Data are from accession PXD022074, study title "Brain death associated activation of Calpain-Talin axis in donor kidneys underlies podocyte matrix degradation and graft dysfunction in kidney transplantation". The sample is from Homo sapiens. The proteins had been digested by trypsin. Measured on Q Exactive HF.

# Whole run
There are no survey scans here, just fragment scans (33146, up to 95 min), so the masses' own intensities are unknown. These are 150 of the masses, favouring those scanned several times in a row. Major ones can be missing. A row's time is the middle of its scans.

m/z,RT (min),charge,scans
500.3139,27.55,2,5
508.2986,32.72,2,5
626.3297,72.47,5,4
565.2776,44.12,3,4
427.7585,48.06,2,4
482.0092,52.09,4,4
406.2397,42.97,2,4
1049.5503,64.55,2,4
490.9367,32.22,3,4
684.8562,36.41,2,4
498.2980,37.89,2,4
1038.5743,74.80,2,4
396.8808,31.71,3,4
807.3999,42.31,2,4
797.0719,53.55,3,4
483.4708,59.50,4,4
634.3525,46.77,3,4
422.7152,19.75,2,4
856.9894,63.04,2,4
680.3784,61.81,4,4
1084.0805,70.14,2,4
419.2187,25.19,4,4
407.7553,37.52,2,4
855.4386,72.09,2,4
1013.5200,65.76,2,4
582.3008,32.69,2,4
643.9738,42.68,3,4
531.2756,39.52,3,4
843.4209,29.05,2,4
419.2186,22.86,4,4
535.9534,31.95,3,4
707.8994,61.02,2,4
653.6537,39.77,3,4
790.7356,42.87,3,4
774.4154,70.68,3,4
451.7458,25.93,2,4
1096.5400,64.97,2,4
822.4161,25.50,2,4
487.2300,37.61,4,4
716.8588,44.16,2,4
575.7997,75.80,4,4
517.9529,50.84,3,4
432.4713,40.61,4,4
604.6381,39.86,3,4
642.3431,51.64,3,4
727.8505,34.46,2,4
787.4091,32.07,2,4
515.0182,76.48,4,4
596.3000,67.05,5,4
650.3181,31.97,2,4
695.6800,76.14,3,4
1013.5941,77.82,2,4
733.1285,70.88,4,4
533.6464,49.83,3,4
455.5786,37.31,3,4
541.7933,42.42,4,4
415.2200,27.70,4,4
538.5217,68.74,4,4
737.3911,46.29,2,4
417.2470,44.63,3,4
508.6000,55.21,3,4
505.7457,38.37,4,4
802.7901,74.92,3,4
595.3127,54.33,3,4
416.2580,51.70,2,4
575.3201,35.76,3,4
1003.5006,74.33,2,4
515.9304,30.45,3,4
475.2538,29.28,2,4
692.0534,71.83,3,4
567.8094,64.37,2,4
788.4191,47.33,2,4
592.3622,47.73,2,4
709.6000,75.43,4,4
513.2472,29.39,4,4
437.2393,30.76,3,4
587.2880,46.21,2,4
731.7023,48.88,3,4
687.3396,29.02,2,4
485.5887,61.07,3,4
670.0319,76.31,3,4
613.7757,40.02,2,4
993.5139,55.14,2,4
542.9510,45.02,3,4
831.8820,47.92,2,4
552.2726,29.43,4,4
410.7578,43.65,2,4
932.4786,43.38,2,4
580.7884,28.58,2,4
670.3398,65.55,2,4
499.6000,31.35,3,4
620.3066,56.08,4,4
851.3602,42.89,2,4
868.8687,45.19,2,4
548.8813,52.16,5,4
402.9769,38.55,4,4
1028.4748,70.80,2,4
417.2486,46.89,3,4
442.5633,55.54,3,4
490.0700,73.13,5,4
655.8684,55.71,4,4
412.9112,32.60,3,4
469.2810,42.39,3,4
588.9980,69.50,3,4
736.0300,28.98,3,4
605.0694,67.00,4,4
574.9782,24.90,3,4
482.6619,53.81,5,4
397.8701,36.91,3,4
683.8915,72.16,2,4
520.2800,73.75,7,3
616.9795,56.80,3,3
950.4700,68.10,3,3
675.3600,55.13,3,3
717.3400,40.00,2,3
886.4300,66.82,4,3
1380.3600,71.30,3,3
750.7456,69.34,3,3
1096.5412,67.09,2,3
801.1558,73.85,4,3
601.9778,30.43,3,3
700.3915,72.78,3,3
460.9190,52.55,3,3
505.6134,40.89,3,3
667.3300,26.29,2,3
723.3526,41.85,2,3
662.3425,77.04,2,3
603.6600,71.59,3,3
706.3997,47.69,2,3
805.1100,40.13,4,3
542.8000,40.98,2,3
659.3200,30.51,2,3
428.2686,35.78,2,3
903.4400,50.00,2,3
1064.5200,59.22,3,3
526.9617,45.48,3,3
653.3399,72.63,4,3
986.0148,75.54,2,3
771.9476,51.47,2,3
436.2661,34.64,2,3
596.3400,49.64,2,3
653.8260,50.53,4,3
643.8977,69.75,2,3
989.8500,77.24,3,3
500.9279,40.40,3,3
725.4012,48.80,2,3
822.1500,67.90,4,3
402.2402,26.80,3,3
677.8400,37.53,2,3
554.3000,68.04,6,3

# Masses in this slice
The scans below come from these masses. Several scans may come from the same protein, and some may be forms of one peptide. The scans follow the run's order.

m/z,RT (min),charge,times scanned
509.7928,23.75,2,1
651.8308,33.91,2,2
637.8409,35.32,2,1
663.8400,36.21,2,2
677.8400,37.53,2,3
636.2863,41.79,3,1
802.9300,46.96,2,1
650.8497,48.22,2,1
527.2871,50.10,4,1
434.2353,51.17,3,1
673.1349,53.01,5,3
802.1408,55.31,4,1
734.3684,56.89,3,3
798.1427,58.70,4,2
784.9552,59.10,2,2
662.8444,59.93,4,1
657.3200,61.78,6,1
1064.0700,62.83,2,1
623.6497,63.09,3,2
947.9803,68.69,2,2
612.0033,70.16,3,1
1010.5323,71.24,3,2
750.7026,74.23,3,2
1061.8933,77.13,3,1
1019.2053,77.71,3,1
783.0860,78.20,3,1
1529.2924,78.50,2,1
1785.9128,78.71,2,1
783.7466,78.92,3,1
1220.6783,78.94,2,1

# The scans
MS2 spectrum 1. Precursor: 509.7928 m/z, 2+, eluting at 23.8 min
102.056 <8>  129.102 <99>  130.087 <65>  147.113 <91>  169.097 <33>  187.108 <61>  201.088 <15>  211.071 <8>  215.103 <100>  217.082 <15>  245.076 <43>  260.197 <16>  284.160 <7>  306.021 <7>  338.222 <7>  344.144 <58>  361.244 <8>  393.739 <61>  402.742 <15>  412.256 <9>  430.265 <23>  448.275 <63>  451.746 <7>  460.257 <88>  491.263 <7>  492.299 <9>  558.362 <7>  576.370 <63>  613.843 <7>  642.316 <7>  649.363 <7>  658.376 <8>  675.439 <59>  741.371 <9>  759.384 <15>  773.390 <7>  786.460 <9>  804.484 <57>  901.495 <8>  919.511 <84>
Assignments: [(147.113, "y(1) +K"), (260.197, "y(2) +I"), (361.244, "y(3) +T"), (448.275, "y(4) +S"), (576.370, "y(5) +K"), (675.439, "y(6) +V"), (338.222, "y(6)^2+"), (804.484, "y(7) +E"), (402.742, "y(7)^2+"), (919.511, "y(8) +D"), (460.257, "y(8)^2+"), (215.103, "b(2) +VD"), (344.144, "b(3) +E"), (759.384, "b(7)"), (129.102, "y(1)-H2O"), (130.087, "y(1)-NH3"), (430.265, "y(4)-H2O"), (558.362, "y(5)-H2O"), (393.739, "y(7)-H2O^2+"), (901.495, "y(8)-H2O"), (451.746, "y(8)-NH3^2+"), (741.371, "b(7)-H2O"), (187.108, "a(2)"), (217.082, "internal DE-CO"), (245.076, "internal DE"), (102.056, "imm E")]
Proposed peptide: VDEVKSTIK
Reliability: 99%

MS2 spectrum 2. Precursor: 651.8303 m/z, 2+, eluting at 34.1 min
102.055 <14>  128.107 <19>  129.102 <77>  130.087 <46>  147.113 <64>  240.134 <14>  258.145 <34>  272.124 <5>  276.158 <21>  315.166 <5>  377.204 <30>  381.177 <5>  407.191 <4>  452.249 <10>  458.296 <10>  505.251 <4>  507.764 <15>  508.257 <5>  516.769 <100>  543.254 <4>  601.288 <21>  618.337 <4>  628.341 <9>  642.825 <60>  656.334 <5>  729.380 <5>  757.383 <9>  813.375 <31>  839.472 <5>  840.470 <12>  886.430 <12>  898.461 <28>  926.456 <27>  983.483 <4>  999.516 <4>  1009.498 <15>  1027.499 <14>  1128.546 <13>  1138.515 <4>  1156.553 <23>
Assignments: [(147.113, "y(1) +K"), (276.158, "y(2) +E"), (377.204, "y(3) +T"), (452.249, "y(8)^2+"), (516.769, "y(9)^2+ +E"), (813.375, "b(7)"), (407.191, "b(7)^2+"), (926.456, "b(8) +I"), (1027.499, "b(9) +T"), (1156.553, "b(10) +E"), (129.102, "y(1)-H2O"), (130.087, "y(1)-NH3"), (258.145, "y(2)-H2O"), (729.380, "y(7)-H2O"), (507.764, "y(9)-H2O^2+"), (508.257, "y(9)-NH3^2+"), (1009.498, "b(9)-H2O"), (505.251, "b(9)-H2O^2+"), (128.107, "a(1)"), (898.461, "a(8)"), (999.516, "a(9)"), (642.825, "parent-H2O^2+"), (102.055, "imm E")]
Proposed peptide: (ac)-LDEREAGITEK
Reliability: 85%
Alternatives: anything else (15%)

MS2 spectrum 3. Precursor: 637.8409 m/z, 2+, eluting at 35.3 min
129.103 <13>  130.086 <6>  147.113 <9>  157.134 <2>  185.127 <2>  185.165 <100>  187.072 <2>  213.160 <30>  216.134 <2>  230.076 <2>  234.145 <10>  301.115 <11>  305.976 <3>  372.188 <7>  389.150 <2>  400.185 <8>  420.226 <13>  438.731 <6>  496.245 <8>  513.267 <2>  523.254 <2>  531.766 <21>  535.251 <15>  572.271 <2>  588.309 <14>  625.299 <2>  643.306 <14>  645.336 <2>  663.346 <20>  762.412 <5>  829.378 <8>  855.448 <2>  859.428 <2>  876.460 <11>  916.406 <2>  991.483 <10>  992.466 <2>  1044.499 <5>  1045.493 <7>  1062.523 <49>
Assignments: [(147.113, "y(1) +K"), (234.145, "y(2) +S"), (420.226, "y(3) +W"), (535.251, "y(4) +D"), (663.346, "y(5) +K"), (762.412, "y(6) +V"), (876.460, "y(7) +N"), (438.731, "y(7)^2+"), (991.483, "y(8) +D"), (496.245, "y(8)^2+"), (1062.523, "y(9) +A"), (531.766, "y(9)^2+"), (588.309, "y(10)^2+ +I"), (213.160, "b(2) +VI"), (513.267, "b(5) +ADN"), (855.448, "b(8) +VKD"), (129.103, "y(1)-H2O"), (130.086, "y(1)-NH3"), (216.134, "y(2)-H2O"), (645.336, "y(5)-H2O"), (859.428, "y(7)-NH3"), (1044.499, "y(9)-H2O"), (1045.493, "y(9)-NH3"), (523.254, "y(9)-NH3^2+"), (185.165, "a(2)"), (157.134, "internal IA-CO"), (185.127, "internal IA"), (187.072, "internal AD"), (230.076, "internal DN"), (301.115, "internal ADN"), (400.185, "internal ADNV")]
Proposed peptide: VIADNVKDWSK
Reliability: 99%

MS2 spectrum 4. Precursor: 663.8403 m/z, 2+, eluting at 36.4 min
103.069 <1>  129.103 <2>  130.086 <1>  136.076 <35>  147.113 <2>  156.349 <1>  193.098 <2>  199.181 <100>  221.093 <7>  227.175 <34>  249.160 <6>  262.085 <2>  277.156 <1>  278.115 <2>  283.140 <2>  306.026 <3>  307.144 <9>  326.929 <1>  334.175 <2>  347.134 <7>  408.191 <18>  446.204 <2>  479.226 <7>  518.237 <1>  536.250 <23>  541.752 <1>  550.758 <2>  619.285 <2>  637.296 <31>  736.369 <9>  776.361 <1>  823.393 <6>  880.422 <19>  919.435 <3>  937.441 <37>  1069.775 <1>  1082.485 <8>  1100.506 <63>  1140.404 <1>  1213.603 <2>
Assignments: [(147.113, "y(1) +K"), (307.144, "y(2) +C(cam)"), (408.191, "y(3) +T"), (479.226, "y(4) +A"), (536.250, "y(5) +G"), (637.296, "y(6) +T"), (736.369, "y(7) +V"), (823.393, "y(8) +S"), (880.422, "y(9) +G"), (937.441, "y(10) +G"), (1100.506, "y(11) +Y"), (550.758, "y(11)^2+"), (227.175, "b(2) +II"), (129.103, "y(1)-H2O"), (130.086, "y(1)-NH3"), (518.237, "y(5)-H2O"), (619.285, "y(6)-H2O"), (919.435, "y(10)-H2O"), (1082.485, "y(11)-H2O"), (541.752, "y(11)-H2O^2+"), (199.181, "a(2)"), (193.098, "internal YG-CO"), (221.093, "internal YG"), (249.160, "internal IY-CO"), (262.085, "internal TC(cam)"), (277.156, "internal IY"), (278.115, "internal YGG"), (334.175, "internal IYG"), (136.076, "imm Y")]
Proposed peptide: IIYGGSVTGATC(cam)K
Reliability: 99%

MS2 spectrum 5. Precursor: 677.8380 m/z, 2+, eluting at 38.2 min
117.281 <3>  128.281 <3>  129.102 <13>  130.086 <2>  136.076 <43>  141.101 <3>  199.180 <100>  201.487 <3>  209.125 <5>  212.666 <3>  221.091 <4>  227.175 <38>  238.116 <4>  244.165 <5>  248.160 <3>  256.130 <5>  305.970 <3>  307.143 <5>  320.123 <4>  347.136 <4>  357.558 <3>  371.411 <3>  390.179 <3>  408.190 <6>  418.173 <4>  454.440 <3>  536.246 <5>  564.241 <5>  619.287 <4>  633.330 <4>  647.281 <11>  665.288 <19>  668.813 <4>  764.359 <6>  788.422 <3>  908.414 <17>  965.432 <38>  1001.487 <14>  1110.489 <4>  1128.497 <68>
Relative to scan 4, the neutral mass is about 28.00 Da heavier. Recurring here: that scan's b(2), y(2), y(3) and y(5). Moved by the same mass: scan 4's y(6) to 665.288, y(7) to 764.359, y(9) to 908.414, y(10) to 965.432, y(11) to 1128.497.
Assignments: [(307.143, "y(2) +C(cam)K"), (408.190, "y(3) +T"), (536.246, "y(5) +GA"), (665.288, "y(6) +T(fo)"), (764.359, "y(7) +V"), (908.414, "y(9) +GS"), (965.432, "y(10) +G"), (1128.497, "y(11) +Y"), (227.175, "b(2) +II"), (129.102, "y(1)-H2O"), (130.086, "y(1)-NH3"), (390.179, "y(3)-H2O"), (647.281, "y(6)-H2O"), (1110.489, "y(11)-H2O"), (199.180, "a(2)"), (221.091, "internal YG"), (136.076, "imm Y")]
Proposed peptide: IIYGGSVT(fo)GATC(cam)K
Reliability: 85%
Alternatives: anything else (15%)

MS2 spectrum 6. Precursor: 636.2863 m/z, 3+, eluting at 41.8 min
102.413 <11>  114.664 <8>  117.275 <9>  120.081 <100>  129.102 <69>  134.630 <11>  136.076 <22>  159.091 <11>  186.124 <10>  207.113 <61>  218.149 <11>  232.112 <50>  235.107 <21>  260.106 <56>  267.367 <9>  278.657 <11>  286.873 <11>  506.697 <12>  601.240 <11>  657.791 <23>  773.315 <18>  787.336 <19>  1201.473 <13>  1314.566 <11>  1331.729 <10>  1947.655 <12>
Assignments: no assignments
Proposed peptide: no reliable match

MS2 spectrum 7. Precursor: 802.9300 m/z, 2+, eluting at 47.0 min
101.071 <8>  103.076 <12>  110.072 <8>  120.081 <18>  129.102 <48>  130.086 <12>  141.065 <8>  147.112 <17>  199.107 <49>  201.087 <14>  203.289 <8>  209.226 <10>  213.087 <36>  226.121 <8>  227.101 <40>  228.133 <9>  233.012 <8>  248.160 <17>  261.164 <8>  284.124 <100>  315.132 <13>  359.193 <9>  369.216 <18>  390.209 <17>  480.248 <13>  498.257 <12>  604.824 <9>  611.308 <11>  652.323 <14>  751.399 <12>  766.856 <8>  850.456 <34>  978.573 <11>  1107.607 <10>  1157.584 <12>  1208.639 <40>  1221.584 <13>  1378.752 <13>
Assignments: [(147.112, "y(1) +K"), (248.160, "y(2) +T"), (652.323, "y(5) +FEQ"), (751.399, "y(6) +V"), (850.456, "y(7) +V"), (978.573, "y(8) +K"), (1107.607, "y(9) +E"), (1208.639, "y(10) +T"), (604.824, "y(10)^2+"), (1378.752, "y(12) +GI"), (227.101, "b(2) +(+26)-EA"), (284.124, "b(3) +G"), (498.257, "b(5) +IT"), (129.102, "y(1)-H2O"), (130.086, "y(1)-NH3"), (359.193, "y(3)-NH3"), (480.248, "b(5)-H2O"), (199.107, "a(2)"), (101.071, "imm Q"), (120.081, "imm F")]
Proposed peptide: (+26)-EAGITEKVVFEQTK
Reliability: 90%

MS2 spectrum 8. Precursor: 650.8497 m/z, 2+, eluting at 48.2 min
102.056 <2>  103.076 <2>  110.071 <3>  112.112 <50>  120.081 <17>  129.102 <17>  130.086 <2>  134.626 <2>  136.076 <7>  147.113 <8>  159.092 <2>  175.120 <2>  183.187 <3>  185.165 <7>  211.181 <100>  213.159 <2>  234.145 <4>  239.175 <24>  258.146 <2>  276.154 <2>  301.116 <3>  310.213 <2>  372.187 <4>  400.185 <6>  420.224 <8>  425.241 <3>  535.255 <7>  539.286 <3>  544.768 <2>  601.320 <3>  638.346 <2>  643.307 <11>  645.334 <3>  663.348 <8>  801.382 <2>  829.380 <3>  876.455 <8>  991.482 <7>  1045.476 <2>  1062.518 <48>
Relative to scan 3, this peptide measures about 26.02 Da heavier. The peaks in common include that scan's y(1), y(2), y(3), y(4), y(5), y(7), y(8) and y(9). Shifted by that mass: that scan's b(2) to 239.175, b(5) to 539.286.
Assignments: [(147.113, "y(1) +K"), (234.145, "y(2) +S"), (420.224, "y(3) +W"), (535.255, "y(4) +D"), (663.348, "y(5) +K"), (876.455, "y(7) +NV"), (991.482, "y(8) +D"), (1062.518, "y(9) +A"), (239.175, "b(2) +(+26)-VI"), (310.213, "b(3) +A"), (425.241, "b(4) +D"), (539.286, "b(5) +N"), (638.346, "b(6) +V"), (129.102, "y(1)-H2O"), (130.086, "y(1)-NH3"), (645.334, "y(5)-H2O"), (211.181, "a(2)"), (301.116, "internal ADN"), (400.185, "internal ADNV"), (159.092, "imm W")]
Proposed peptide: (+26)-VIADNVKDWSK
Reliability: 80%
Alternatives: anything else (20%)

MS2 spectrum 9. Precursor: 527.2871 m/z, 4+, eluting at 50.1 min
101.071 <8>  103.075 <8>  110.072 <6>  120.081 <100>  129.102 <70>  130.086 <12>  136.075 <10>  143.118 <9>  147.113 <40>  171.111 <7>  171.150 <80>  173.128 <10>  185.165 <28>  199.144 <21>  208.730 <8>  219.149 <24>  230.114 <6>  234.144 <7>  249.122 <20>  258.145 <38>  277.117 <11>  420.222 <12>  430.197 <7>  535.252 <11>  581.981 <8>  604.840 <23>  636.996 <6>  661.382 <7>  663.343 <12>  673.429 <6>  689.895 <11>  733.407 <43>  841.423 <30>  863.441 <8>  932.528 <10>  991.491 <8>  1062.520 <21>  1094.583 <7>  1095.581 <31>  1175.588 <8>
Against scan 3, the neutral mass is about 831.45 Da heavier. Shared peaks include that scan's y(1), y(2), y(3), y(4), y(5), y(8) and y(9).
Assignments: [(147.113, "y(1) +K"), (234.144, "y(2) +S"), (420.222, "y(3) +W"), (535.252, "y(4) +D"), (663.343, "y(5) +K"), (991.491, "y(8) +DNV"), (1062.520, "y(9) +A"), (1175.588, "y(10) +I"), (199.144, "b(2) +VV"), (129.102, "y(1)-H2O"), (130.086, "y(1)-NH3"), (171.150, "a(2)"), (230.114, "internal QT"), (249.122, "internal FE-CO"), (277.117, "internal FE"), (101.071, "imm Q"), (120.081, "imm F")]
Proposed peptide: VVFEQTKVIADNVKDWSK
Reliability: 99%

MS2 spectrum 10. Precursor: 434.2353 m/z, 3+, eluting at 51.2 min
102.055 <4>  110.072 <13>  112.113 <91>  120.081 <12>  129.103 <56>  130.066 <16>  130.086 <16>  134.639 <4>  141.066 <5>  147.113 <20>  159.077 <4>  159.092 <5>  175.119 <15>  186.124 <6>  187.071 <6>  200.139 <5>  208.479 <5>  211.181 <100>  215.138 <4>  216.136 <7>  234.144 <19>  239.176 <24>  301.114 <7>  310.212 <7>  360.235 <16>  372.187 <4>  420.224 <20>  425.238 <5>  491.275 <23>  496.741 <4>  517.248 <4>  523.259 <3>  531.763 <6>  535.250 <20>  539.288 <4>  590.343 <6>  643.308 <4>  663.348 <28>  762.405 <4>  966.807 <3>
Compared with scan 3, the neutral mass is about 26.02 Da heavier. The peaks in common include scan 3's y(1), y(2), y(3), y(4), y(5) and y(9)^2+. Shifted by that mass: that scan's b(2) to 239.176.
Assignments: [(147.113, "y(1) +K"), (234.144, "y(2) +S"), (420.224, "y(3) +W"), (535.250, "y(4) +D"), (663.348, "y(5) +K"), (531.763, "y(9)^2+"), (239.176, "b(2) +(+26)-VI"), (310.212, "b(3) +A"), (425.238, "b(4) +D"), (129.103, "y(1)-H2O"), (130.086, "y(1)-NH3"), (216.136, "y(2)-H2O"), (211.181, "a(2)"), (159.077, "internal AD-CO"), (187.071, "internal AD"), (301.114, "internal ADN"), (159.092, "imm W")]
Proposed peptide: (+26)-VIADNVKDWSK
Reliability: 90%

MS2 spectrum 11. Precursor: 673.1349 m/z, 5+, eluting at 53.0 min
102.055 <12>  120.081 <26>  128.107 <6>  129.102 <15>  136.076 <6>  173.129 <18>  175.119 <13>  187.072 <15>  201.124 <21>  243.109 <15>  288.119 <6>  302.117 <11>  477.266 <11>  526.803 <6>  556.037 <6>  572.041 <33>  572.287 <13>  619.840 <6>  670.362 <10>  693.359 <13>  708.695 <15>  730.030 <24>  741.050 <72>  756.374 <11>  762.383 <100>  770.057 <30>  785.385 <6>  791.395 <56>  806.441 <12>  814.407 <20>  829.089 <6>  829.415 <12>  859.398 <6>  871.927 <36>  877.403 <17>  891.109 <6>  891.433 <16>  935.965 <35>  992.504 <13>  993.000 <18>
Assignments: [(175.119, "y(1) +R"), (477.266, "y(8)^2+"), (526.803, "y(9)^2+ +V"), (619.840, "y(10)^2+ +W"), (670.362, "y(11)^2+ +T"), (814.407, "y(14)^2+ +C(cam)GA"), (871.927, "y(15)^2+ +D"), (935.965, "y(16)^2+ +K"), (992.504, "y(17)^2+ +I"), (730.030, "y(19)^3+ +GM(ox)"), (762.383, "y(20)^3+ +P"), (791.395, "y(21)^3+ +S"), (829.089, "y(22)^3+ +I"), (891.109, "y(24)^3+ +GE"), (201.124, "b(2) +VT"), (877.403, "b(9)"), (572.287, "b(6)-H2O"), (859.398, "b(9)-H2O"), (173.129, "a(2)"), (187.072, "internal GE"), (243.109, "internal NGA"), (288.119, "internal TGE"), (302.117, "internal PGM(ox)"), (102.055, "imm E"), (120.081, "imm F"), (993.000, "y(17)^2+ isotope")]
Proposed peptide: VTNGAFTGEISPGM(ox)IKDC(cam)GATWVVLGHSERR
Reliability: 98%

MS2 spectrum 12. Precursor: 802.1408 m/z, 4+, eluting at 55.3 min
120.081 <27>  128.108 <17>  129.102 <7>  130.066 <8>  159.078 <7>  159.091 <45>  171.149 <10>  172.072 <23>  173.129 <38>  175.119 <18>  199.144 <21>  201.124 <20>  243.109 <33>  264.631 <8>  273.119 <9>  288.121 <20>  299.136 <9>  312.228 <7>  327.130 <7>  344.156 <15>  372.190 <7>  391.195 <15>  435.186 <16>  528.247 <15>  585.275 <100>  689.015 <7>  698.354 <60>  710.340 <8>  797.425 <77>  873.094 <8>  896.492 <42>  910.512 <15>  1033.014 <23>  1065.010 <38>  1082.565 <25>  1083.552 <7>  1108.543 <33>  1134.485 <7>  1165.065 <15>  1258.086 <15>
Relative to scan 11, this peptide measures about 156.10 Da lighter. Shared peaks include scan 11's b(2) and y(1). Moved by the same mass, divided by the ion's charge: that scan's y(20)^3+ to 710.340 (y(19)^3+ here).
Assignments: [(175.119, "y(1) +R"), (391.195, "y(3) +SE"), (528.247, "y(4) +H"), (264.631, "y(4)^2+"), (585.275, "y(5) +G"), (698.354, "y(6) +L"), (797.425, "y(7) +V"), (896.492, "y(8) +V"), (1082.565, "y(9) +W"), (1065.010, "y(19)^2+"), (710.340, "y(19)^3+"), (1108.543, "y(20)^2+ +S"), (1165.065, "y(21)^2+ +I"), (1258.086, "y(23)^2+ +GE"), (201.124, "b(2) +VT"), (372.190, "b(4) +NG"), (1033.014, "y(19)-CH4SO^2+"), (173.129, "a(2)"), (159.078, "internal TG"), (171.149, "internal VV-CO"), (172.072, "internal NG"), (199.144, "internal VV"), (243.109, "internal NGA"), (273.119, "internal TNG"), (288.121, "internal TGE"), (312.228, "internal VVL"), (344.156, "internal TNGA"), (435.186, "internal FTGE"), (120.081, "imm F"), (159.091, "imm W")]
Proposed peptide: VTNGAFTGEISPGM(ox)IKDC(cam)GATWVVLGHSER
Reliability: 90%

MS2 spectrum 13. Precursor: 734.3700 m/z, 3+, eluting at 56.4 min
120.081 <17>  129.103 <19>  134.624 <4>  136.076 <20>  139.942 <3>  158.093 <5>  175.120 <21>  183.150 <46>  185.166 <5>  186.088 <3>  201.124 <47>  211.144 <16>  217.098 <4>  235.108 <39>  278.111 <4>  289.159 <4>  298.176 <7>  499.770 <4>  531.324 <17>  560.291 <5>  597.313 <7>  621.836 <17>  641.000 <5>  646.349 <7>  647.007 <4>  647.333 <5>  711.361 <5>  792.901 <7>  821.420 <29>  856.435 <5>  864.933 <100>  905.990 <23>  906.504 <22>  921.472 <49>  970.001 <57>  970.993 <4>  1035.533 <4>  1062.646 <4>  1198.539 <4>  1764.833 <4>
Assignments: [(175.120, "y(1) +R"), (531.324, "y(4) +EVK"), (646.349, "y(5) +D"), (597.313, "y(9)^2+"), (711.361, "y(11)^2+ +VE"), (792.901, "y(12)^2+ +Y"), (821.420, "y(13)^2+ +G"), (864.933, "y(14)^2+ +S"), (921.472, "y(15)^2+ +L"), (970.001, "y(16)^2+ +P"), (158.093, "y(1)-NH3"), (856.435, "y(14)-NH3^2+"), (235.108, "a(2)"), (183.150, "internal PL-CO"), (201.124, "internal LS"), (211.144, "internal PL"), (298.176, "internal PLS"), (120.081, "imm F"), (136.076, "imm Y")]
Proposed peptide: DFPLSGYVELRYDDEVKR
Reliability: 99%

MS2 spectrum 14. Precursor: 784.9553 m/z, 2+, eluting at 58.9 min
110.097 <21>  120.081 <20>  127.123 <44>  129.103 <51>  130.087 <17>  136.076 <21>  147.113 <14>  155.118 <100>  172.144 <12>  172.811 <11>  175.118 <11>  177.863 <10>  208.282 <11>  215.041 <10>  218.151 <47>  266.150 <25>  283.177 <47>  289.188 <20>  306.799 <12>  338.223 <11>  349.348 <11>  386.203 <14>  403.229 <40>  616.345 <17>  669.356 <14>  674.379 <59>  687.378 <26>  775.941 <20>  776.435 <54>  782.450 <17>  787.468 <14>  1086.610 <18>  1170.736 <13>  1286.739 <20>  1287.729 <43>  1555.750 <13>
Assignments: [(147.113, "y(1) +K"), (218.151, "y(2) +A"), (289.188, "y(3) +A"), (403.229, "y(4) +N"), (674.379, "y(7) +GTL"), (787.468, "y(8) +I"), (1086.610, "y(11) +GEL"), (1286.739, "y(13) +SL"), (155.118, "b(1) +(+26)-K"), (283.177, "b(2) +Q"), (669.356, "b(6)"), (782.450, "b(7) +L"), (129.103, "y(1)-H2O"), (130.087, "y(1)-NH3"), (386.203, "y(4)-NH3"), (266.150, "b(2)-NH3"), (127.123, "a(1)"), (775.941, "parent-H2O^2+"), (776.435, "parent-NH3^2+")]
Proposed peptide: (+26)-KQSLGELIGTLNAAK
Reliability: 85%
Alternatives: anything else (15%)

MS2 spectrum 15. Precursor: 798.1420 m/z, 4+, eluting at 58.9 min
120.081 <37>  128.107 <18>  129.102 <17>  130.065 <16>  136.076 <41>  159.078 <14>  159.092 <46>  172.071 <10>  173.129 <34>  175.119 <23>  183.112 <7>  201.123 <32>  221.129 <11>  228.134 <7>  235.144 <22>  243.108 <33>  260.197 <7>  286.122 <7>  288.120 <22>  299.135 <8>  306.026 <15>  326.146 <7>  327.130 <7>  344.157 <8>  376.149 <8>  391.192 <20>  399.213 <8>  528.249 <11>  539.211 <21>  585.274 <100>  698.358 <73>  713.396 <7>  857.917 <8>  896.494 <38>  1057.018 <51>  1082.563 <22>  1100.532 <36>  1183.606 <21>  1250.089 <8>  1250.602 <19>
Relative to scan 12, the neutral mass is about 16.00 Da lighter. The peaks in common include that scan's b(2), y(1), y(3), y(4), y(5), y(6), y(8) and y(9). Moved by the same mass, divided by the ion's charge: scan 12's y(19)^2+ to 1057.018, y(20)^2+ to 1100.532, y(23)^2+ to 1250.089.
Assignments: [(175.119, "y(1) +R"), (391.192, "y(3) +SE"), (528.249, "y(4) +H"), (585.274, "y(5) +G"), (698.358, "y(6) +L"), (399.213, "y(7)^2+ +V"), (896.494, "y(8) +V"), (1082.563, "y(9) +W"), (1183.606, "y(10) +T"), (857.917, "y(15)^2+"), (1057.018, "y(19)^2+"), (1100.532, "y(20)^2+ +S"), (1250.089, "y(23)^2+ +GEI"), (201.123, "b(2) +VT"), (183.112, "b(2)-H2O"), (173.129, "a(2)"), (159.078, "internal TG"), (172.071, "internal NG"), (243.108, "internal NGA"), (286.122, "internal PGM"), (288.120, "internal TGE"), (344.157, "internal TNGA"), (120.081, "imm F"), (159.092, "imm W")]
Proposed peptide: VTNGAFTGEISPGMIKDC(cam)GATWVVLGHSER
Reliability: 90%

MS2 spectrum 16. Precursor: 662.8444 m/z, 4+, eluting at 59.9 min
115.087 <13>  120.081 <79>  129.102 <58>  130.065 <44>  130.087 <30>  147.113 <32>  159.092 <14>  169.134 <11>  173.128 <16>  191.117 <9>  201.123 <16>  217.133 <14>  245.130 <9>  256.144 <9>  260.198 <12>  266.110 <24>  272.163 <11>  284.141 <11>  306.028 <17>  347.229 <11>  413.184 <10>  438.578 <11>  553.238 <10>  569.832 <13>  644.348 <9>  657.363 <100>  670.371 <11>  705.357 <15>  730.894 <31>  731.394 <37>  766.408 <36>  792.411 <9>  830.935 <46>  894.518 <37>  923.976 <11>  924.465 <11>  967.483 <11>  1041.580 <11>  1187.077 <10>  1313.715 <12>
Assignments: [(147.113, "y(1) +K"), (260.198, "y(2) +L"), (347.229, "y(3) +S"), (670.371, "y(6) +PPE"), (1313.715, "y(11)"), (657.363, "y(11)^2+"), (438.578, "y(11)^3+"), (730.894, "y(12)^2+ +F"), (766.408, "y(13)^2+ +A"), (830.935, "y(14)^2+ +E"), (923.976, "y(15)^2+ +W"), (1187.077, "y(20)^2+"), (705.357, "b(6)"), (129.102, "y(1)-H2O"), (130.087, "y(1)-NH3"), (173.128, "internal SL-CO"), (201.123, "internal SL"), (217.133, "internal FP-CO"), (245.130, "internal FP"), (256.144, "internal PW-CO"), (284.141, "internal PW"), (413.184, "internal PWE"), (644.348, "internal PVYRQ"), (120.081, "imm F"), (159.092, "imm W"), (731.394, "y(12)^2+ isotope")]
Proposed peptide: KFDLNSPWEAFPVYRQPPESLK
Reliability: 99%

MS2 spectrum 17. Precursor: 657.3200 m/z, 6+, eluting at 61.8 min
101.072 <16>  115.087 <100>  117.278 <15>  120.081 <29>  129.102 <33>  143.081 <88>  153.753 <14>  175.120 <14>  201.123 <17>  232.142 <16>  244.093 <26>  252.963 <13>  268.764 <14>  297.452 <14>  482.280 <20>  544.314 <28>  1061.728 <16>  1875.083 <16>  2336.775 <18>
Assignments: no assignments
Proposed peptide: not identified

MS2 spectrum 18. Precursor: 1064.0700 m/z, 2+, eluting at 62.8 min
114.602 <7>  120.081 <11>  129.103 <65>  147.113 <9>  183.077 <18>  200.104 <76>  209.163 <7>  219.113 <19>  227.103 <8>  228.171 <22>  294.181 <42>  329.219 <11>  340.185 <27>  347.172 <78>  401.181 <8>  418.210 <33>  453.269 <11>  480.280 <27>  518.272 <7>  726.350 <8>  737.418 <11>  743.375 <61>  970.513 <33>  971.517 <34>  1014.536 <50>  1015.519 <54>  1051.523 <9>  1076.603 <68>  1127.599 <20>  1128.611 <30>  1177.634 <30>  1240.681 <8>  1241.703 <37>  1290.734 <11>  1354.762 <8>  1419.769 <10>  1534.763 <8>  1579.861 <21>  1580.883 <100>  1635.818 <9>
Assignments: [(147.113, "y(1) +K"), (294.181, "y(2) +F"), (480.280, "y(4) +SV"), (737.418, "y(7) +SAV"), (1076.603, "y(10) +PIE"), (1177.634, "y(11) +T"), (1290.734, "y(12) +L"), (1419.769, "y(13) +E"), (1635.818, "y(15) +TD"), (1014.536, "y(18)^2+ +KTY"), (228.171, "b(2) +VK"), (329.219, "b(3) +T"), (1051.523, "b(9)"), (129.103, "y(1)-H2O"), (340.185, "internal PIE"), (120.081, "imm F")]
Proposed peptide: VKTYTDELTPIESAVSVFK
Reliability: 99%

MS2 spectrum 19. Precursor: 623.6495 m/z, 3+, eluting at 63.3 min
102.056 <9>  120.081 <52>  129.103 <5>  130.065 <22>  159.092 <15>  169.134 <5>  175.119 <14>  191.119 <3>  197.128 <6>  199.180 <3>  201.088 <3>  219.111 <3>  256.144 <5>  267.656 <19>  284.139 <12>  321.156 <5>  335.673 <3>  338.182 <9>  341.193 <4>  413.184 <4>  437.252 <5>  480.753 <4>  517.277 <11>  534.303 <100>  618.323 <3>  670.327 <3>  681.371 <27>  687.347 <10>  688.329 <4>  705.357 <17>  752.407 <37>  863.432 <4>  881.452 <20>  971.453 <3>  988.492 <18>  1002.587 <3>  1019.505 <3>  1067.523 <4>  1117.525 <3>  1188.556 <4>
Relative to scan 16, this peptide measures about 779.42 Da lighter. Recurring here: that scan's b(6). Moved by the same mass, divided by the ion's charge: that scan's y(11) to 534.303 (y(4) here), y(11)^2+ to 267.656 (y(4)^2+ here), y(12)^2+ to 341.193 (y(5)^2+ here).
Assignments: [(175.119, "y(1) +R"), (338.182, "y(2) +Y"), (437.252, "y(3) +V"), (534.303, "y(4) +P"), (267.656, "y(4)^2+"), (681.371, "y(5) +F"), (341.193, "y(5)^2+"), (752.407, "y(6) +A"), (881.452, "y(7) +E"), (1067.523, "y(8) +W"), (618.323, "b(5)"), (705.357, "b(6) +S"), (988.492, "b(8) +PW"), (1117.525, "b(9) +E"), (1188.556, "b(10) +A"), (321.156, "y(2)-NH3"), (517.277, "y(4)-NH3"), (863.432, "y(7)-H2O"), (687.347, "b(6)-H2O"), (688.329, "b(6)-NH3"), (971.453, "b(8)-NH3"), (169.134, "internal PV-CO"), (191.119, "internal AF-CO"), (197.128, "internal PV"), (201.088, "internal EA"), (219.111, "internal AF"), (256.144, "internal PW-CO"), (284.139, "internal PW"), (413.184, "internal PWE"), (102.056, "imm E"), (120.081, "imm F"), (159.092, "imm W")]
Proposed peptide: KFDLNSPWEAFPVYR
Reliability: 99%

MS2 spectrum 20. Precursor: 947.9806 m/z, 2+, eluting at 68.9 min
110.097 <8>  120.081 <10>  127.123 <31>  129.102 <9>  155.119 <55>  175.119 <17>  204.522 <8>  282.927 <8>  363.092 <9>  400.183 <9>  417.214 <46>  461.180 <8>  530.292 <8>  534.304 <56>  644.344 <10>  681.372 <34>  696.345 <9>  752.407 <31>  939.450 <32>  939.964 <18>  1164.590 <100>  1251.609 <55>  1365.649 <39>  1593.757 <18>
Compared with scan 19, this peptide measures about 26.02 Da heavier. Recurring here: scan 19's y(1), y(4), y(5) and y(6). Shifted by that mass: scan 19's b(5) to 644.344.
Assignments: [(175.119, "y(1) +R"), (534.304, "y(4) +PVY"), (681.372, "y(5) +F"), (752.407, "y(6) +A"), (1164.590, "y(9) +PWE"), (1251.609, "y(10) +S"), (1365.649, "y(11) +N"), (1593.757, "y(13) +DL"), (155.119, "b(1) +(+26)-K"), (417.214, "b(3) +FD"), (530.292, "b(4) +L"), (644.344, "b(5) +N"), (400.183, "b(3)-NH3"), (127.123, "a(1)"), (939.450, "parent-NH3^2+"), (120.081, "imm F")]
Proposed peptide: (+26)-KFDLNSPWEAFPVYR
Reliability: 90%

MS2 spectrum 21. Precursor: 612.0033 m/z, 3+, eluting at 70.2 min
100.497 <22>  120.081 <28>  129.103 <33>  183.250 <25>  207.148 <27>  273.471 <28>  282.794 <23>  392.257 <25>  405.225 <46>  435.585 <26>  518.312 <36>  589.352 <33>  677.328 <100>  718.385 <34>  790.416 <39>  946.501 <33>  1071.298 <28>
Assignments: [(677.328, "y(6)"), (790.416, "y(7) +I"), (946.501, "y(9) +GV"), (405.225, "b(4)"), (518.312, "b(5) +L"), (589.352, "b(6) +A"), (718.385, "b(7) +E"), (129.103, "y(1)-H2O")]
Proposed peptide: (+26)-VAHALAEGLGVIAC(cam)IGEK
Reliability: 35%
Alternatives: anything else (65%)

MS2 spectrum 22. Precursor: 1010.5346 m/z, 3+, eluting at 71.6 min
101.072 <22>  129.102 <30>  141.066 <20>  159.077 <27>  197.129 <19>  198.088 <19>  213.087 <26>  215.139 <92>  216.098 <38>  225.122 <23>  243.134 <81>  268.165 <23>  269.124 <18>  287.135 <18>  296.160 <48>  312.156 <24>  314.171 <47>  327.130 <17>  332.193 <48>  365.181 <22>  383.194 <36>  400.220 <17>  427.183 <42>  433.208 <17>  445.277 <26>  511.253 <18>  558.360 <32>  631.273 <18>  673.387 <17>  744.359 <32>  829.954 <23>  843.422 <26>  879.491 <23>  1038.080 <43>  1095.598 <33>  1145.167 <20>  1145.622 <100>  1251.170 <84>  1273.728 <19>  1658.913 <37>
Assignments: [(332.193, "y(3) +NAK"), (445.277, "y(4) +I"), (558.360, "y(5) +I"), (673.387, "y(6) +D"), (1145.622, "y(10)"), (1658.913, "y(16)"), (829.954, "y(16)^2+"), (879.491, "y(17)^2+ +V"), (1038.080, "y(20)^2+ +GFL"), (1095.598, "y(21)^2+ +D"), (1251.170, "y(24)^2+ +PDV"), (243.134, "b(2) +EL"), (314.171, "b(3) +A"), (129.102, "y(1)-H2O"), (225.122, "b(2)-H2O"), (296.160, "b(3)-H2O"), (383.194, "b(4)-H2O"), (511.253, "b(5)-H2O"), (215.139, "a(2)"), (141.066, "internal AS-H2O"), (159.077, "internal AS"), (198.088, "internal SQ-H2O"), (213.087, "internal PD"), (216.098, "internal SQ"), (269.124, "internal ASQ-H2O"), (287.135, "internal ASQ"), (312.156, "internal PDV"), (400.220, "internal LASQ"), (427.183, "internal PDVD"), (433.208, "internal DGFL"), (631.273, "internal PDVDGF"), (101.072, "imm Q")]
Proposed peptide: ELASQPDVDGFLVGGASLKPEFVDIINAK
Reliability: 90%

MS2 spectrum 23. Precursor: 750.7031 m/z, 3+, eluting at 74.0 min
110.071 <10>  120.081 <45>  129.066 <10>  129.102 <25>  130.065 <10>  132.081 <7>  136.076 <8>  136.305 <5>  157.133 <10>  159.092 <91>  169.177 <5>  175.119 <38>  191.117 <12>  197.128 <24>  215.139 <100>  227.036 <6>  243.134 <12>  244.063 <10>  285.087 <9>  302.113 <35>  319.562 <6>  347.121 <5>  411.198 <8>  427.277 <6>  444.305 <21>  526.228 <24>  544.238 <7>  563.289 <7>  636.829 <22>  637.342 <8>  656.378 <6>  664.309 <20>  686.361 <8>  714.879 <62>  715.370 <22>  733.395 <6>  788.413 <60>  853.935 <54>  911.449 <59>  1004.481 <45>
Assignments: [(175.119, "y(1) +R"), (444.305, "y(3) +LR"), (656.378, "y(5) +PD"), (636.829, "y(10)^2+"), (686.361, "y(11)^2+ +V"), (714.879, "y(12)^2+ +G"), (788.413, "y(13)^2+ +F"), (853.935, "y(14)^2+ +M"), (911.449, "y(15)^2+ +D"), (1004.481, "y(16)^2+ +W"), (243.134, "b(2) +EI"), (544.238, "b(4) +WD"), (427.277, "y(3)-NH3"), (411.198, "b(3)-H2O"), (526.228, "b(4)-H2O"), (215.139, "a(2)"), (302.113, "internal WD"), (110.071, "imm H"), (120.081, "imm F"), (159.092, "imm W")]
Proposed peptide: EIWDMFGVFFANHPDLRR
Reliability: 99%

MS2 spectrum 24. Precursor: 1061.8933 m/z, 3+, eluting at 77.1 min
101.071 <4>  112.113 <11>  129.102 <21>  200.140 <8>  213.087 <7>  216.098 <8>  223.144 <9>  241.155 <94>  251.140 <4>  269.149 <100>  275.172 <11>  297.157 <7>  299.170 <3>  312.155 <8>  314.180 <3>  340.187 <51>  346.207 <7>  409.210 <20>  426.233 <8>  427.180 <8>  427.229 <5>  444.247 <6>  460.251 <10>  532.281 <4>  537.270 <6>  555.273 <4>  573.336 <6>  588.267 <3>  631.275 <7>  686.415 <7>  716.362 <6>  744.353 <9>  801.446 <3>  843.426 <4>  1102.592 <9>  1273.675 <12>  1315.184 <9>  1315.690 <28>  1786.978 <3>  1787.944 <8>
Assignments: [(275.172, "y(2) +KQ"), (346.207, "y(3) +A"), (460.251, "y(4) +N"), (573.336, "y(5) +I"), (686.415, "y(6) +I"), (801.446, "y(7) +D"), (1273.675, "y(11)"), (1786.978, "y(17)"), (1315.184, "y(25)^2+"), (269.149, "b(2) +(+26)-EL"), (340.187, "b(3) +A"), (555.273, "b(5) +SQ"), (251.140, "b(2)-H2O"), (409.210, "b(4)-H2O"), (537.270, "b(5)-H2O"), (241.155, "a(2)"), (200.140, "internal AK"), (213.087, "internal PD"), (216.098, "internal SQ"), (299.170, "internal INA"), (312.155, "internal PDV"), (314.180, "internal NAK"), (427.180, "internal PDVD"), (588.267, "internal PEFVD"), (631.275, "internal PDVDGF"), (101.071, "imm Q"), (1315.690, "y(25)^2+ isotope")]
Proposed peptide: (+26)-ELASQPDVDGFLVGGASLKPEFVDIINAKQ
Reliability: 40%
Alternatives: anything else (60%)

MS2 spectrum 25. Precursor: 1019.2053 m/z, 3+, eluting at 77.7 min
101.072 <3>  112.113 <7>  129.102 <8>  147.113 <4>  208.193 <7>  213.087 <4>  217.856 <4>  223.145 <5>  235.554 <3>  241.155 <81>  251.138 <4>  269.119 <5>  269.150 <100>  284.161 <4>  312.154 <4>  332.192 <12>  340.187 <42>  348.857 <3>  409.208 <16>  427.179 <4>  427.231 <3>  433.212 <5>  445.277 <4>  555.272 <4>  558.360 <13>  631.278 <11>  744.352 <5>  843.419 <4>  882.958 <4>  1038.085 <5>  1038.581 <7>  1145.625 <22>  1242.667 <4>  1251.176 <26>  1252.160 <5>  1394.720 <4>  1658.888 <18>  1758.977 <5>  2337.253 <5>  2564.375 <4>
Assignments: [(147.113, "y(1) +K"), (332.192, "y(3) +NA"), (445.277, "y(4) +I"), (223.145, "y(4)^2+"), (558.360, "y(5) +I"), (1145.625, "y(10)"), (1658.888, "y(16)"), (1038.085, "y(20)^2+"), (1251.176, "y(24)^2+"), (269.150, "b(2) +(+26)-EL"), (340.187, "b(3) +A"), (555.272, "b(5) +SQ"), (129.102, "y(1)-H2O"), (1242.667, "y(24)-NH3^2+"), (251.138, "b(2)-H2O"), (409.208, "b(4)-H2O"), (241.155, "a(2)"), (213.087, "internal PD"), (312.154, "internal PDV"), (427.179, "internal PDVD"), (101.072, "imm Q"), (1038.581, "y(20)^2+ isotope")]
Proposed peptide: (+26)-ELASQPDVDGFLVGGASLKPEFVDIINAK
Reliability: 40%
Alternatives: anything else (60%)

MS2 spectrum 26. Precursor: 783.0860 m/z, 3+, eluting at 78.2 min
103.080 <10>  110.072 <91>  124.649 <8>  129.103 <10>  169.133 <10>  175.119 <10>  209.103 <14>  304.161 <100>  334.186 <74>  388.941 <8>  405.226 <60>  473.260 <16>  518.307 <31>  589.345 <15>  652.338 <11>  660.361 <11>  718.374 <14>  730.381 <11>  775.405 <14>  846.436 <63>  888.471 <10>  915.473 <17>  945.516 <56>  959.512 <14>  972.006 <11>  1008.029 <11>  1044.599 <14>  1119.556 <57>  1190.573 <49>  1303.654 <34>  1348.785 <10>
Assignments: [(175.119, "y(1) +R"), (304.161, "y(2) +E"), (660.361, "y(5) +KLD"), (846.436, "y(7) +GE"), (959.512, "y(8) +I"), (1119.556, "y(9) +C(cam)"), (1190.573, "y(10) +A"), (1303.654, "y(11) +I"), (652.338, "y(11)^2+"), (730.381, "y(13)^2+ +GV"), (915.473, "y(17)^2+"), (972.006, "y(18)^2+ +L"), (334.186, "b(3) +(+26)-VAH"), (405.226, "b(4) +A"), (518.307, "b(5) +L"), (589.345, "b(6) +A"), (775.405, "b(8) +EG"), (945.516, "b(10) +LG"), (473.260, "b(10)^2+"), (1044.599, "b(11) +V"), (169.133, "a(2)"), (209.103, "internal AH"), (110.072, "imm H")]
Proposed peptide: (+26)-VAHALAEGLGVIAC(cam)IGEKLDER
Reliability: 90%

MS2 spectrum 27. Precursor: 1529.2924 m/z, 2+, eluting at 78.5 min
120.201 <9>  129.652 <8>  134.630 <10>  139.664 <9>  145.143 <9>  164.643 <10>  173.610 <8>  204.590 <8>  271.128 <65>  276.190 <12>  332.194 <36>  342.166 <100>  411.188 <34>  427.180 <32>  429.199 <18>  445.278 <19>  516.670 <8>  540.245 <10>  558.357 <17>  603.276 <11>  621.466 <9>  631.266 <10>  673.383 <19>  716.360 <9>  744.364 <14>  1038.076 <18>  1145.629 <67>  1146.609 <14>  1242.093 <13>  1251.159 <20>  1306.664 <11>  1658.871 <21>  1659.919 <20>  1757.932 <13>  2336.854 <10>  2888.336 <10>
Assignments: [(332.194, "y(3) +NAK"), (445.278, "y(4) +I"), (558.357, "y(5) +I"), (673.383, "y(6) +D"), (1145.629, "y(10)"), (1038.076, "y(20)^2+"), (1251.159, "y(24)^2+"), (271.128, "b(2) +(fo)-EL"), (342.166, "b(3) +A"), (429.199, "b(4) +S"), (1306.664, "y(25)-NH3^2+"), (411.188, "b(4)-H2O"), (1242.093, "b(24)-NH3^2+"), (427.180, "internal PDVD")]
Proposed peptide: (fo)-ELASQPDVDGFLVGGASLKPEFVDIINAK
Reliability: 40%
Alternatives: anything else (60%)

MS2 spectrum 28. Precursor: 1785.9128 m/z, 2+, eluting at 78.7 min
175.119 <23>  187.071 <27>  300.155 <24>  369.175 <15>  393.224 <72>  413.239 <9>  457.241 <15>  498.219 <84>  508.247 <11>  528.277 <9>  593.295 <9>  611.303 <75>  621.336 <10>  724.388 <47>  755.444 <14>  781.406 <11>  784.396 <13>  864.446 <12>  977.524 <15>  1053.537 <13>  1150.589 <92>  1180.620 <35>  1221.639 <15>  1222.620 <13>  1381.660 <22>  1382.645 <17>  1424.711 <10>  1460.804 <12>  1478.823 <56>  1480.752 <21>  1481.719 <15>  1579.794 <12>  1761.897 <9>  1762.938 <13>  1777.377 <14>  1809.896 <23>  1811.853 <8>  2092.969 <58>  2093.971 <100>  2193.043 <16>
Assignments: [(175.119, "y(1) +R"), (393.224, "y(3) +FA"), (508.247, "y(4) +D"), (621.336, "y(5) +I"), (784.396, "y(6) +Y"), (1053.537, "y(9) +PTA"), (1150.589, "y(10) +P"), (1381.660, "y(12) +C(cam)A"), (1579.794, "y(14) +VV"), (1809.896, "y(16) +TE"), (369.175, "b(4)"), (498.219, "b(5) +E"), (611.303, "b(6) +L"), (724.388, "b(7) +I"), (781.406, "b(8) +G"), (1180.620, "b(12)"), (1478.823, "b(15) +AKV"), (1222.620, "y(23)-H2O^2+"), (593.295, "b(6)-H2O"), (864.446, "b(9)-H2O"), (977.524, "b(10)-H2O"), (1460.804, "b(15)-H2O"), (187.071, "internal GE"), (300.155, "internal LGE"), (413.239, "internal LGEL")]
Proposed peptide: (pyro)-QSLGELIGTLNAAKVPADTEVVC(cam)APPTAYIDFAR
Reliability: 99%

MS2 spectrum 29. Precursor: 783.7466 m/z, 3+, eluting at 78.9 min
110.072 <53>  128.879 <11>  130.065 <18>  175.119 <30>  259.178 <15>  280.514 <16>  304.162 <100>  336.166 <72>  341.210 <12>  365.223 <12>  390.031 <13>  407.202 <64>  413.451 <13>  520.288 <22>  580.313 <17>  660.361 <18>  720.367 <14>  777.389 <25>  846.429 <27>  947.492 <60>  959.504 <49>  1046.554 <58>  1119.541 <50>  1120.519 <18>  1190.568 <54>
Compared with scan 26, this peptide measures about 1.98 Da heavier. Shared peaks include that scan's y(1), y(2), y(5), y(7), y(8), y(9) and y(10). Shifted by that mass: that scan's b(3) to 336.166, b(4) to 407.202, b(5) to 520.288, b(8) to 777.389, b(10) to 947.492.
Assignments: [(175.119, "y(1) +R"), (304.162, "y(2) +E"), (660.361, "y(5) +KLD"), (846.429, "y(7) +GE"), (959.504, "y(8) +I"), (1119.541, "y(9) +C(cam)"), (1190.568, "y(10) +A"), (336.166, "b(3) +(fo)-VAH"), (407.202, "b(4) +A"), (520.288, "b(5) +L"), (720.367, "b(7) +AE"), (777.389, "b(8) +G"), (947.492, "b(10) +LG"), (1046.554, "b(11) +V"), (110.072, "imm H")]
Proposed peptide: (fo)-VAHALAEGLGVIAC(cam)IGEKLDER
Reliability: 90%

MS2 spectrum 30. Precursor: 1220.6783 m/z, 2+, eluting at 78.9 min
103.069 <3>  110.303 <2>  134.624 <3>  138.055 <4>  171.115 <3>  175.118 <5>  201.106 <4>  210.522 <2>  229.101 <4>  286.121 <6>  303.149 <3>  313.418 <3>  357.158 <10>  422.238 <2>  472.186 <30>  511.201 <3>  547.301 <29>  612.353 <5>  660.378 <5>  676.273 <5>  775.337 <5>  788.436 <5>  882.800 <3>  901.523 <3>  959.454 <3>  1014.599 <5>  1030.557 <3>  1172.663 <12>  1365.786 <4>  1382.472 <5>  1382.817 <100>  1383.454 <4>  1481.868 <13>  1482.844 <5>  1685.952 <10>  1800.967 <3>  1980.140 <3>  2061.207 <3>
Assignments: [(175.118, "y(1) +R"), (547.301, "y(4) +PQF"), (660.378, "y(5) +L"), (788.436, "y(6) +Q"), (901.523, "y(7) +L"), (1014.599, "y(8) +L"), (1172.663, "y(10) +GT"), (1382.817, "y(12) +PL"), (1481.868, "y(13) +V"), (1685.952, "y(15) +GF"), (1800.967, "y(16) +D"), (1030.557, "y(19)^2+ +MGA"), (171.115, "b(2) +LG"), (959.454, "b(10)"), (1365.786, "y(12)-NH3"), (201.106, "internal PM-CO"), (229.101, "internal PM"), (286.121, "internal PMG"), (357.158, "internal PMGA"), (472.186, "internal PMGAD")]
Proposed peptide: LGLPMGADGFVPLGTLLQLPQFR
Reliability: 99%

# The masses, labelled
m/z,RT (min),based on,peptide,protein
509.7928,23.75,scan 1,VDEVKSTIK,RPL10A
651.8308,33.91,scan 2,(ac)-LDEREAGITEK,TPI1
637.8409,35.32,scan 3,VIADNVKDWSK,TPI1
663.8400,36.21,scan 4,IIYGGSVTGATC(cam)K,TPI1
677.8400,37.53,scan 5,IIYGGSVT(fo)GATC(cam)K,TPI1
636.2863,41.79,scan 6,unassigned,-
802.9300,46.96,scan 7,(+26)-EAGITEKVVFEQTK,TPI1
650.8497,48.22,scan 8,(+26)-VIADNVKDWSK (uncertain),"TPI1, if the peptide is right"
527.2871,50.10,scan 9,VVFEQTKVIADNVKDWSK,TPI1
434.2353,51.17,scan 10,(+26)-VIADNVKDWSK,TPI1
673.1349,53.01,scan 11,VTNGAFTGEISPGM(ox)IKDC(cam)GATWVVLGHSERR,TPI1
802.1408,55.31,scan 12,VTNGAFTGEISPGM(ox)IKDC(cam)GATWVVLGHSER,TPI1
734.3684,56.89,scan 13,DFPLSGYVELRYDDEVKR,NDUFS3
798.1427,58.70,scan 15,VTNGAFTGEISPGMIKDC(cam)GATWVVLGHSER,TPI1
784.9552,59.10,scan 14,(+26)-KQSLGELIGTLNAAK,TPI1
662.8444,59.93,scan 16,KFDLNSPWEAFPVYRQPPESLK,NDUFS3
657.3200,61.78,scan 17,unassigned,-
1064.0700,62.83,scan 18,VKTYTDELTPIESAVSVFK,NDUFS3
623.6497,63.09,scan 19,KFDLNSPWEAFPVYR,NDUFS3
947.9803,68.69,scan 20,(+26)-KFDLNSPWEAFPVYR,NDUFS3
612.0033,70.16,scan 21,(+26)-VAHALAEGLGVIAC(cam)IGEK (only a guess),"TPI1, if the peptide is right"
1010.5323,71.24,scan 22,ELASQPDVDGFLVGGASLKPEFVDIINAK,TPI1
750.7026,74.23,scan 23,EIWDMFGVFFANHPDLRR,NDUFS3
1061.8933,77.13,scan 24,(+26)-ELASQPDVDGFLVGGASLKPEFVDIINAKQ (only a guess),"TPI1, if the peptide is right"
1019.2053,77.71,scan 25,(+26)-ELASQPDVDGFLVGGASLKPEFVDIINAK (only a guess),"TPI1, if the peptide is right"
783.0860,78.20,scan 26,(+26)-VAHALAEGLGVIAC(cam)IGEKLDER,TPI1
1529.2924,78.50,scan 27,(fo)-ELASQPDVDGFLVGGASLKPEFVDIINAK (only a guess),"TPI1, if the peptide is right"
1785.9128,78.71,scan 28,(pyro)-QSLGELIGTLNAAKVPADTEVVC(cam)APPTAYIDFAR,TPI1
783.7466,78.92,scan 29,(fo)-VAHALAEGLGVIAC(cam)IGEKLDER,TPI1
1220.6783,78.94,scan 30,LGLPMGADGFVPLGTLLQLPQFR,TRPT1

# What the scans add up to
- Scans 2, 3, 4, 5, 7, 9, 10, 11, 12, 14, 15, 22, 26, 28 and 29: 11 peptides of Triosephosphate isomerase (TPI1, P60174). These scans cover residues 19-53, 70-100, 114-160 and 207-248 of its 249 residues. Scans 8, 21, 24, 25 and 27 may belong here too.
- Scans 13, 16, 18, 19, 20 and 23: 5 peptides of NADH dehydrogenase [ubiquinone] iron-sulfur protein 3, mitochondrial (NDUFS3, O75489). These scans cover residues 143-161, 169-186, 201-218 and 232-253 of its 264 residues.